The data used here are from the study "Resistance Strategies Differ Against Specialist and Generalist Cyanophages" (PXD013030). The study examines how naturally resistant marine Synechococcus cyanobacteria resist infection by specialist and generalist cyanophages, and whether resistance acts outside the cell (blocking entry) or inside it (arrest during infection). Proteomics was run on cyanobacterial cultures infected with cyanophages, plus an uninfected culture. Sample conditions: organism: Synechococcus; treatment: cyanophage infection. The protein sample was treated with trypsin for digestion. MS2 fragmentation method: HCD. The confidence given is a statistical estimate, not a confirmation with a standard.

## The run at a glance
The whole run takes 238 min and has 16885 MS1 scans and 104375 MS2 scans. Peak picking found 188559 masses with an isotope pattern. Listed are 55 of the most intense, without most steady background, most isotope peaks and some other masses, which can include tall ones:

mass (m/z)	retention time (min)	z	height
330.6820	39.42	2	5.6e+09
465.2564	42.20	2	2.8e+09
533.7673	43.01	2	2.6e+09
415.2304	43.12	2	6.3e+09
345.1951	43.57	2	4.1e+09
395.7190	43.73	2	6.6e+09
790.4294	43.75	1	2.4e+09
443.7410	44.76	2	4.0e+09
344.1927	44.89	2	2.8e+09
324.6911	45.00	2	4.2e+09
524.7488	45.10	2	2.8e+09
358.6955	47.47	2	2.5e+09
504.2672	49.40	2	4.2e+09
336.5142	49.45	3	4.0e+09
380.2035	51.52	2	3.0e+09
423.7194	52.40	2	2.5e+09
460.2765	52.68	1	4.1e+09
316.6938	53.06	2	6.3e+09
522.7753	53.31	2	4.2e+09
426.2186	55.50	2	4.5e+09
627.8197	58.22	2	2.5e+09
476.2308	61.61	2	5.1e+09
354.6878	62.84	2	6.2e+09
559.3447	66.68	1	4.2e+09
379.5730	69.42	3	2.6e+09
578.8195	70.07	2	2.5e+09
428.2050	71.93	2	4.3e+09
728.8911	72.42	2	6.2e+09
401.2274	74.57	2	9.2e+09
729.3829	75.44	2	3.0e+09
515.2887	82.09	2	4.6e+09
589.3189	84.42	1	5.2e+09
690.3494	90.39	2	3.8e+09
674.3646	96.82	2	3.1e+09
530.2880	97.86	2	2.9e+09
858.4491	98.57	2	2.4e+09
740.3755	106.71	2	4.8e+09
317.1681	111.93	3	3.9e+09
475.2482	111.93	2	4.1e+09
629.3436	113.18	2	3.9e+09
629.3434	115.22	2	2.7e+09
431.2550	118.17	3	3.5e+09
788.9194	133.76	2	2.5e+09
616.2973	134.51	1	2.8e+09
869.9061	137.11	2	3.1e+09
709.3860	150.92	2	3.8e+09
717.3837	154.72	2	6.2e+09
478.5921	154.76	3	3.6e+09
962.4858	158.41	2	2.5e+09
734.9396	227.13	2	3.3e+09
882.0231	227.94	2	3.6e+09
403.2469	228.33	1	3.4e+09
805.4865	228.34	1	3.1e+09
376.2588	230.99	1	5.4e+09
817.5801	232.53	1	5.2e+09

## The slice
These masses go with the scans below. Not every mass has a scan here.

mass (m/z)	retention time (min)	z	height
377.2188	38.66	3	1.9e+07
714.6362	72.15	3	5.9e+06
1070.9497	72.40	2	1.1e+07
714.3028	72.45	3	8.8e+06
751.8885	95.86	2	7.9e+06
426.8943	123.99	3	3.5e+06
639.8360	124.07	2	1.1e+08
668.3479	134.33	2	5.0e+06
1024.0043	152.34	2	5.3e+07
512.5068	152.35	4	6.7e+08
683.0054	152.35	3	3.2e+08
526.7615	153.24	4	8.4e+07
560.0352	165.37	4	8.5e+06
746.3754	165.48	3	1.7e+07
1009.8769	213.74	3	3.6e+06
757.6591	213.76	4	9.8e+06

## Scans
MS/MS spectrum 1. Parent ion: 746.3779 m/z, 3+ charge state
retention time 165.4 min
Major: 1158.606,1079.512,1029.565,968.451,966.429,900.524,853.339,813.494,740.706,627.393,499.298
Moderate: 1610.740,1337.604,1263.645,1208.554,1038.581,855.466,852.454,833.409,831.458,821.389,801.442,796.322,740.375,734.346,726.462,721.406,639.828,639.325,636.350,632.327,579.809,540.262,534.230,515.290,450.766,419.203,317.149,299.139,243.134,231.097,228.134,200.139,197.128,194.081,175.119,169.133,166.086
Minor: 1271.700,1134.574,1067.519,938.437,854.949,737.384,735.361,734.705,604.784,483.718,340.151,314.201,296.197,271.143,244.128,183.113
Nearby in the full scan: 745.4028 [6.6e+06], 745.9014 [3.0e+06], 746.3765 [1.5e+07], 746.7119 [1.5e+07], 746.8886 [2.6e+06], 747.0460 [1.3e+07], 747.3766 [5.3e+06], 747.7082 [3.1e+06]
Annotated peaks: y1 +R (175.119), y4 +PVQ (499.298), y5 +K (627.393), y5^2+ (314.201), y6 +V (726.462), y7 +S (813.494), y8 +S (900.524), y8^2+ (450.766), y9 +E (1029.565), y9^2+ (515.290), y10 +E (1158.606), y10^2+ (579.809), y11 +L (1271.700), y11^2+ (636.350), y13^2+ +GL (721.406), y15^2+ +FD (852.454), b3 +RFD (419.203), b4 +D (534.230), b6 +FD (796.322), b7 +G (853.339), b8 +L (966.429), b8^2+ (483.718), b9 +L (1079.512), b9^2+ (540.262), b10 +E (1208.554), b10^2+ (604.784), b11 +E (1337.604), b14 +SSV (1610.740), a8 (938.437), precursor-H2O^3+ (740.375), precursor-NH3^3+ (740.706), internal PV-CO (169.133), internal PV (197.128), internal VQ-CO (200.139), internal VQ (228.134), internal LE (243.134)
Match: RFDDFDGLLEESSVKPVQR
Probability: 0.99

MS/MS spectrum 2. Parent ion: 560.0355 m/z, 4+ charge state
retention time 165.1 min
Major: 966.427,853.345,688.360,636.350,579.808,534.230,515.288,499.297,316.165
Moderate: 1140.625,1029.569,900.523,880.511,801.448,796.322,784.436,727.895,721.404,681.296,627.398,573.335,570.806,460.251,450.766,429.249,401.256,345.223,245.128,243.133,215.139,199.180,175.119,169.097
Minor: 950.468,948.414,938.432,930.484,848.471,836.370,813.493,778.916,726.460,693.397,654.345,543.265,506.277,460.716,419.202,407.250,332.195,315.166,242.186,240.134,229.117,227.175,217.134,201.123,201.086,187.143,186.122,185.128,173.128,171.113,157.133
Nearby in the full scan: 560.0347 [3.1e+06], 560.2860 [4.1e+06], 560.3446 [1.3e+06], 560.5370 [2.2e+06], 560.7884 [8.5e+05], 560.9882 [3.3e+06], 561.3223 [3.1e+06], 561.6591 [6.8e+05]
The same neutral mass as scan 1, at another charge and at about the same time. Recurring here: scan 1's y7, y8, y8^2+, y9, y9^2+, y10^2+, y11^2+ and y13^2+.
Annotated peaks: y1 +R (175.119), y4 +PVQ (499.297), y5 +K (627.398), y6 +V (726.460), y7 +S (813.493), y7^2+ (407.250), y8 +S (900.523), y8^2+ (450.766), y9 +E (1029.569), y9^2+ (515.288), y10^2+ +E (579.808), y11^2+ +L (636.350), y13^2+ +GL (721.404), y14^2+ +D (778.916), b3 +RFD (419.202), b4 +D (534.230), b5 +F (681.296), b6 +D (796.322), b7 +G (853.345), b8 +L (966.427), y9-H2O^2+ (506.277), y10-H2O^2+ (570.806), b8-H2O (948.414), a8 (938.432), internal GL (171.113), internal LE-CO (215.139), internal LE (243.133)
Match: RFDDFDGLLEESSVKPVQR
Probability: 0.99
Probably co-isolated: LLGKEPLEIDLDVAR (3+), giving b2 (227.175), y3 (345.223), y4 (460.251), y5 (573.335), y6 (688.360), y7 (801.448), b8 (880.511), y8 (930.484), y10 (1140.625)

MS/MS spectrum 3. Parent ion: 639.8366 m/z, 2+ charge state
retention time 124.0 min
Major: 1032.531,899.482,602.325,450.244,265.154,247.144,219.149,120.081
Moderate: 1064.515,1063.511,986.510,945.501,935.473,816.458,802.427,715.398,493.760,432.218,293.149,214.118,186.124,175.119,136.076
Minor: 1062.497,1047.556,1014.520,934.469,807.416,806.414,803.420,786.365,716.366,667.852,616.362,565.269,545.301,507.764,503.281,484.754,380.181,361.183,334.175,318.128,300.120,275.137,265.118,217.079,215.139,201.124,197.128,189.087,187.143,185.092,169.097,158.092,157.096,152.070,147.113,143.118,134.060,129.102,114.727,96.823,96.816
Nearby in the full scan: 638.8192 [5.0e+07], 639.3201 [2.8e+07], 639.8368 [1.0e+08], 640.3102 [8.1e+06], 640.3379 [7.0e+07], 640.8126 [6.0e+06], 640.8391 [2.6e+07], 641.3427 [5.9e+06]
Annotated peaks: y1 +R (175.119), y3 +AD (361.183), y4 +A (432.218), y5 +L (545.301), y6 +G (602.325), y8 +TL (816.458), y9 +E (945.501), y10 +S (1032.531), b2 +FV (247.144), b3 +S (334.175), y1-NH3 (158.092), y6-NH3^2+ (293.149), y10-H2O (1014.520), y10-H2O^2+ (507.764), b7-H2O (716.366), a2 (219.149), internal TL-CO (187.143), internal TL-H2O (197.128), internal TL (215.139), internal SET-H2O (300.120), internal SET (318.128), imm F (120.081)
Match: FVSETLGLAADR
Probability: 0.99

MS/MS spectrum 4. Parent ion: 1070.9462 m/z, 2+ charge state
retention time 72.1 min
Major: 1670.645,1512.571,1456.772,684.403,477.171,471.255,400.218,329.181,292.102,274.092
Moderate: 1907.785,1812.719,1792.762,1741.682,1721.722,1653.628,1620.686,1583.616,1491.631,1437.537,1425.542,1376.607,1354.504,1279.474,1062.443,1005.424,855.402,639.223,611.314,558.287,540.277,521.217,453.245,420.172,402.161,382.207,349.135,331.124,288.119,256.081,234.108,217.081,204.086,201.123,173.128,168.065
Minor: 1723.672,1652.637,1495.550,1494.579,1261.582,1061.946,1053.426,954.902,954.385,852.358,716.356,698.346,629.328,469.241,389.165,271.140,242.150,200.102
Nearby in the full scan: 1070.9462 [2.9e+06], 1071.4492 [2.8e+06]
Annotated peaks: y2 +TN (234.108), y3 +D (349.135), y4 +A (420.172), y5 +T (521.217), y12 (1354.504), y13 +A (1425.542), y14 +S (1512.571), y15 +A (1583.616), y16 +S (1670.645), y17 +A (1741.682), y18 +A (1812.719), b2 +SL (201.123), b3 +Q (329.181), b4 +A (400.218), b5 +A (471.255), b6 +S (558.287), b7 +A (629.328), b8 +S (716.356), b11 +AC[Carbamidomethyl]D (1062.443), b13 +KA (1261.582), b14 +D (1376.607), b15 +D (1491.631), b16 +E (1620.686), b17 +T (1721.722), b18 +A (1792.762), b19 +D (1907.785), y2-NH3 (217.081), y3-H2O (331.124), y4-H2O (402.161), y14-NH3 (1495.550), y16-H2O (1652.637), y16-NH3 (1653.628), y17-H2O (1723.672), b4-H2O (382.207), b5-H2O (453.245), b6-H2O (540.277), b7-H2O (611.314), b8-H2O (698.346), b17-H2O^2+ (852.358), a2 (173.128), precursor-H2O^2+ (1061.946), internal QA (200.102), internal LQ (242.150), internal QAA (271.140), internal TAD (288.119), internal TADT (389.165)
Match: SLQAASASAC[Carbamidomethyl]DKADDETADTN
Probability: 0.99

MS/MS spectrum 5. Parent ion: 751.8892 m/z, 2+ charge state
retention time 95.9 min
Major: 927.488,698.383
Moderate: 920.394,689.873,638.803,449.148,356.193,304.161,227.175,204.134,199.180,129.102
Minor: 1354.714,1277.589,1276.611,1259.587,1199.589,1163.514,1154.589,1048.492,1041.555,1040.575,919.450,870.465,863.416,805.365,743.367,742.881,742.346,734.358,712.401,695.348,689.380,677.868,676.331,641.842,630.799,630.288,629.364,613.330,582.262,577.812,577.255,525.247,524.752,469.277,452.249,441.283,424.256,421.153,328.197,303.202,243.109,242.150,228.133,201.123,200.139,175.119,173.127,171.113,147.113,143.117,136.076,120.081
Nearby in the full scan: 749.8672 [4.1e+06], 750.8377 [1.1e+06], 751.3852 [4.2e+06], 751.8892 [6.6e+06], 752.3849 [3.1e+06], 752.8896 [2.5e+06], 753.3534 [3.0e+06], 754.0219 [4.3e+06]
Annotated peaks: y1 +R (175.119), y2 +E (304.161), y5 +SAD (577.255), y6 +V (676.331), y7 +E (805.365), y8 +D (920.394), y9 +K (1048.492), y9^2+ (524.752), y10 +D (1163.514), y10^2+ (582.262), y11 +L (1276.611), y11^2+ (638.803), y12^2+ +L (695.348), b2 +LL (227.175), y11-NH3 (1259.587), y11-NH3^2+ (630.288), a2 (199.180), precursor-H2O^2+ (742.881), precursor-NH3^2+ (743.367)
Match: LLLDKDEVSADER
Probability: 0.99

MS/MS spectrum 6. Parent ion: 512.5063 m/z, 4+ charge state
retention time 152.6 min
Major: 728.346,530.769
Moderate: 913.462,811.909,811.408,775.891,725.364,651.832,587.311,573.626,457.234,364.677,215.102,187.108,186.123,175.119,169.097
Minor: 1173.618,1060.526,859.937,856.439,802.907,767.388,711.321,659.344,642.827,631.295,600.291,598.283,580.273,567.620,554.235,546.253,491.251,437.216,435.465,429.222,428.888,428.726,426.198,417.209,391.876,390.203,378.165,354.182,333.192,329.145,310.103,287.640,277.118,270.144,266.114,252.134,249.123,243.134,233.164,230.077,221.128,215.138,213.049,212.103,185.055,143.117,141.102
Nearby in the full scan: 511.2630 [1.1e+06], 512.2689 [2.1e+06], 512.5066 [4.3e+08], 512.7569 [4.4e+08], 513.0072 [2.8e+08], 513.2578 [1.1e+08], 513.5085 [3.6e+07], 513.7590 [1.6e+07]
Annotated peaks: y1 +R (175.119), y3 +FD (437.216), y4^2+ +H (287.640), y5 +G (631.295), y6 +P (728.346), y6^2+ (364.677), y7 +K (856.439), y7^2+ (428.726), y8 +G (913.462), y8^2+ (457.234), y9 +F (1060.526), y9^2+ (530.769), y9^3+ (354.182), y10 +L (1173.618), y10^2+ (587.311), y10^3+ (391.876), y11^2+ +E (651.832), y12^2+ +F (725.364), y13^2+ +T (775.891), y14^2+ +A (811.408), y15^2+ +P (859.937), y15^3+ (573.626), b2 +VD (215.102), b3 +N (329.145), b4 +P (426.198), b6 +AT (598.283), y6-NH3 (711.321), y11-H2O^2+ (642.827), b6-H2O (580.273), a2 (187.108), internal PA-CO (141.102), internal PA (169.097), internal GK (186.123), internal NP (212.103), internal EL-CO (215.138), internal TF-CO (221.128), internal DN (230.077), internal EL (243.134), internal TF (249.123), internal PAT-H2O (252.134), internal PAT (270.144), internal FE (277.118), internal FGK (333.192), internal TFE (378.165), internal FEL (390.203), internal PATF (417.209), internal TFEL (491.251), internal PATFE (546.253), internal PGHFD (554.235), y14^2+ isotope (811.909)
Match: VDNPATFELFGKPGHFDR
Probability: 0.99

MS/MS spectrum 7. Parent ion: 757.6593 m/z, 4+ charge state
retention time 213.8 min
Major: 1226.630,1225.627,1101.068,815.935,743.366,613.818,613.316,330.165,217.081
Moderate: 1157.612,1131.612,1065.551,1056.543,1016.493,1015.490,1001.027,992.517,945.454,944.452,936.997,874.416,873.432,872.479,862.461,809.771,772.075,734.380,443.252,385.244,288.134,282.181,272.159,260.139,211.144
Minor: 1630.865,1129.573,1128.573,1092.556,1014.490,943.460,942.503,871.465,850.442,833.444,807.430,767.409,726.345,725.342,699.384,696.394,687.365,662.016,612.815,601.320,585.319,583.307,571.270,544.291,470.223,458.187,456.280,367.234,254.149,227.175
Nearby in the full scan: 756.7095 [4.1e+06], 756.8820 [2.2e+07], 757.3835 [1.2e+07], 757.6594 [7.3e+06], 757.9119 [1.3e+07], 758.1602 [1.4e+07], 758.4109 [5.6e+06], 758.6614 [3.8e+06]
Annotated peaks: y6 (743.366), y7 +K (871.465), y8 +A (942.503), y9 +N (1056.543), y10^2+ +L (585.319), y13^2+ +HNL (767.409), y14 +P (1630.865), y14^2+ (815.935), y14^3+ (544.291), y15^2+ +I (872.479), y16^2+ +E (936.997), y17^2+ +Q (1001.027), y18^2+ +E (1065.551), y19^2+ +A (1101.068), y19^3+ (734.380), y20^2+ +L (1157.612), y20^3+ (772.075), y21^3+ +L (809.771), y22^3+ +A (833.444), y23^3+ +S (862.461), b2 +SE (217.081), b3 +L (330.165), b4 +L (443.252), b6 +SA (601.320), y6-NH3 (726.345), y17-NH3^2+ (992.517), y19-NH3^2+ (1092.556), b6-H2O (583.307), b7-H2O (696.394), b15-H2O^2+ (807.430), internal IP (211.144), internal LL (227.175), internal LSA-H2O (254.149), internal LSA (272.159), internal LLSA (385.244), internal AEQE (458.187)
Match: SELLSALLAEQEIPHNLLNAKPENVER
Probability: 0.99

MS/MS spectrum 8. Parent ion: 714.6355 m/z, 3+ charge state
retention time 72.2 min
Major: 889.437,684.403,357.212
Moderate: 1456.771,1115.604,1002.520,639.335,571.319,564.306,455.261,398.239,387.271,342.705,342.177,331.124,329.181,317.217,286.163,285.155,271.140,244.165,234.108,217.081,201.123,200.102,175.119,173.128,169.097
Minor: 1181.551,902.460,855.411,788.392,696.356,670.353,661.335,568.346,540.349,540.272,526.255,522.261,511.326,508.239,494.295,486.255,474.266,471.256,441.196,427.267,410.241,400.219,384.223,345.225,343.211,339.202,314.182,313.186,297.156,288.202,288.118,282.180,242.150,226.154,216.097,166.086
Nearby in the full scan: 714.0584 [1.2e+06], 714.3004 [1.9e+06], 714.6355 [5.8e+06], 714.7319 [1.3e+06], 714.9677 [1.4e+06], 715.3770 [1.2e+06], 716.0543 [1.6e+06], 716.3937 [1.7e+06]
Annotated peaks: y2 +TN (234.108), b2 +SL (201.123), b3 +Q (329.181), b4 +A (400.219), b5 +A (471.256), y2-H2O (216.097), y2-NH3 (217.081), y3-H2O (331.124), b6-H2O (540.272), a2 (173.128)
Match: SLQAASASAC[Carbamidomethyl]DKADDETADTN at M+1
Probability: 0.90

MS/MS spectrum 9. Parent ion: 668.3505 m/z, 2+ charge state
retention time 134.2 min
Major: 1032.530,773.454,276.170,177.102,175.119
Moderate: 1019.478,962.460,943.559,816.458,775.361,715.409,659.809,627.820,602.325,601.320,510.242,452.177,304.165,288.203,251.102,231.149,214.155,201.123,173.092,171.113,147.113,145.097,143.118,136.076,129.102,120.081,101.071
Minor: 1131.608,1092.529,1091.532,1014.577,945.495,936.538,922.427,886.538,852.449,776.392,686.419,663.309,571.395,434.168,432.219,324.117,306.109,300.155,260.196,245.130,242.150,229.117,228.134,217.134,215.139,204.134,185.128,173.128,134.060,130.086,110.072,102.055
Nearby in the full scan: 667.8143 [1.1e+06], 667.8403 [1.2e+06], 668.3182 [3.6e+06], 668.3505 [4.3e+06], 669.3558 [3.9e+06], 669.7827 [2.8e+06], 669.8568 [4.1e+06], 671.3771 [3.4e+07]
Compared with scan 3, the neutral mass is about 57.03 Da heavier. Recurring here: scan 3's y1, y4, y6, y8, y9 and y10. Moved by the same mass: scan 3's b2 to 304.165.
Annotated peaks: y1 +R (175.119), y4 +AAD (432.219), y6 +GL (602.325), y7 +L (715.409), y8 +T (816.458), y9 +E (945.495), y10 +S (1032.530), y11 +V (1131.608), b2 +[Carbamidomethyl]-FV (304.165), a1 (177.102), a2 (276.170), internal LG-CO (143.118), internal LG (171.113), internal LA (185.128), internal TL (215.139), internal GLA (242.150), imm E (102.055), imm F (120.081)
Match: [Carbamidomethyl]-FVSETLGLAADR
Probability: 0.85

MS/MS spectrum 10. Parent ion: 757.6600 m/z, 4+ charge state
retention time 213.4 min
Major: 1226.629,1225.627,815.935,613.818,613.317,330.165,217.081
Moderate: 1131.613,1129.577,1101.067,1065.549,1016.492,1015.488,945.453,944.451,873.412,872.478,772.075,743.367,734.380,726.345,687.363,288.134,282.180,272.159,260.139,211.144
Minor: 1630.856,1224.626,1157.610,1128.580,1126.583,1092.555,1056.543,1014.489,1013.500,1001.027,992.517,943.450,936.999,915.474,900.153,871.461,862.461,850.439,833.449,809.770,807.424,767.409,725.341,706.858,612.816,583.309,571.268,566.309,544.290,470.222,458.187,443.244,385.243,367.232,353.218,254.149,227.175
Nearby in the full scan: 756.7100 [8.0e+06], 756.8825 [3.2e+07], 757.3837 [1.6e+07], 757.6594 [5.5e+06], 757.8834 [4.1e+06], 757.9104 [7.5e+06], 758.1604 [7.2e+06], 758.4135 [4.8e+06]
Same precursor as scan 7 and at about the same time. Recurring here: scan 7's y18^2+, y19^2+, y19^3+, y20^2+, y20^3+, y21^3+, y22^3+ and y23^3+.
Annotated peaks: y6 (743.367), y7 +K (871.461), y9 +NA (1056.543), y13^2+ (767.409), y14 +P (1630.856), y14^2+ (815.935), y14^3+ (544.290), y15^2+ +I (872.478), y16^2+ +E (936.999), y17^2+ +Q (1001.027), y18^2+ +E (1065.549), y19^2+ +A (1101.067), y19^3+ (734.380), y20^2+ +L (1157.610), y20^3+ (772.075), y21^3+ +L (809.770), y22^3+ +A (833.449), y23^3+ +S (862.461), y24^3+ +L (900.153), b2 +SE (217.081), b3 +L (330.165), b4 +L (443.244), y6-NH3 (726.345), y17-NH3^2+ (992.517), y19-NH3^2+ (1092.555), b6-H2O (583.309), b15-H2O^2+ (807.424), internal LSA-H2O (254.149), internal LSA (272.159), internal LLSA (385.243), internal AEQE (458.187)
Match: SELLSALLAEQEIPHNLLNAKPENVER
Probability: 0.99

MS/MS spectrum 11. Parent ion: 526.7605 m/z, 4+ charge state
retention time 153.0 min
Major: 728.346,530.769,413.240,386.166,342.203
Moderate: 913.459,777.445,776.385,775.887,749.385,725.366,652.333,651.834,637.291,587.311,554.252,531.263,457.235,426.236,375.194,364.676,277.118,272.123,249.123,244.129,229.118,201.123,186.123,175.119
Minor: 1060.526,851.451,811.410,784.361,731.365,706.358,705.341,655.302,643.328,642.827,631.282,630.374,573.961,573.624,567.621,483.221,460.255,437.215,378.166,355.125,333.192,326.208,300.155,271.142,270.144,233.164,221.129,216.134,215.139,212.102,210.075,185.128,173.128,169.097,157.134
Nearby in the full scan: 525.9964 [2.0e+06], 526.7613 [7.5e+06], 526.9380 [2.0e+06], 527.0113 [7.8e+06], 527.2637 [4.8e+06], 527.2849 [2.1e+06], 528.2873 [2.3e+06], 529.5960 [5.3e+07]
Relative to scan 6, this peptide measures about 57.02 Da heavier. The peaks in common include scan 6's y9, y9^2+, y10^2+, y11^2+, y12^2+, y13^2+, y14^2+ and y15^3+. Moved by the same mass: that scan's b2 to 272.123, b3 to 386.166, b4 to 483.221, b6 to 655.302.
Annotated peaks: y1 +R (175.119), y3 +FD (437.215), y6 +PGH (728.346), y6^2+ (364.676), y8 +GK (913.459), y8^2+ (457.235), y9 +F (1060.526), y9^2+ (530.769), y10^2+ +L (587.311), y11^2+ +E (651.834), y12^2+ +F (725.366), y13^2+ +T (775.887), y14^2+ +A (811.410), y15^3+ +P (573.624), b2 +[Carbamidomethyl]-VD (272.123), b3 +N (386.166), b4 +P (483.221), b5 +A (554.252), b6 +T (655.302), y11-H2O^2+ (642.827), y11-NH3^2+ (643.328), b6-H2O (637.291), b7-H2O (784.361), a2 (244.129), internal PA (169.097), internal GK (186.123), internal NP (212.102), internal TF-CO (221.129), internal TF (249.123), internal PAT (270.144), internal FE (277.118), internal FGK (333.192), internal TFE (378.166), y15^3+ isotope (573.961), y11^2+ isotope (652.333), y13^2+ isotope (776.385)
Match: [Carbamidomethyl]-VDNPATFELFGKPGHFDR
Probability: 0.65
Close rivals: VD[Carbamidomethyl]NPATFELFGKPGHFDR (prob. 0.05)

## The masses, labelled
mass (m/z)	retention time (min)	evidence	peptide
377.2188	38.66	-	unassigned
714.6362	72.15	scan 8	SLQAASASAC[Carbamidomethyl]DKADDETADTN at M+1
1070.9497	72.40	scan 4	SLQAASASAC[Carbamidomethyl]DKADDETADTN
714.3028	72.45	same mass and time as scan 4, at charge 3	SLQAASASAC[Carbamidomethyl]DKADDETADTN
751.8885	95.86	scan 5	LLLDKDEVSADER
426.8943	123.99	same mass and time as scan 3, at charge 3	FVSETLGLAADR
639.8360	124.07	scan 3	FVSETLGLAADR
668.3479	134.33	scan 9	[Carbamidomethyl]-FVSETLGLAADR
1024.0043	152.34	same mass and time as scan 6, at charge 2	VDNPATFELFGKPGHFDR
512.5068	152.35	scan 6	VDNPATFELFGKPGHFDR
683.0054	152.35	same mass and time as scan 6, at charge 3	VDNPATFELFGKPGHFDR
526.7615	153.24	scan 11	[Carbamidomethyl]-VDNPATFELFGKPGHFDR (uncertain)
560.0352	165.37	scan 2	RFDDFDGLLEESSVKPVQR
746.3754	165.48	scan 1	RFDDFDGLLEESSVKPVQR
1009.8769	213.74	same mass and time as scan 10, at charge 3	SELLSALLAEQEIPHNLLNAKPENVER
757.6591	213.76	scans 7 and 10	SELLSALLAEQEIPHNLLNAKPENVER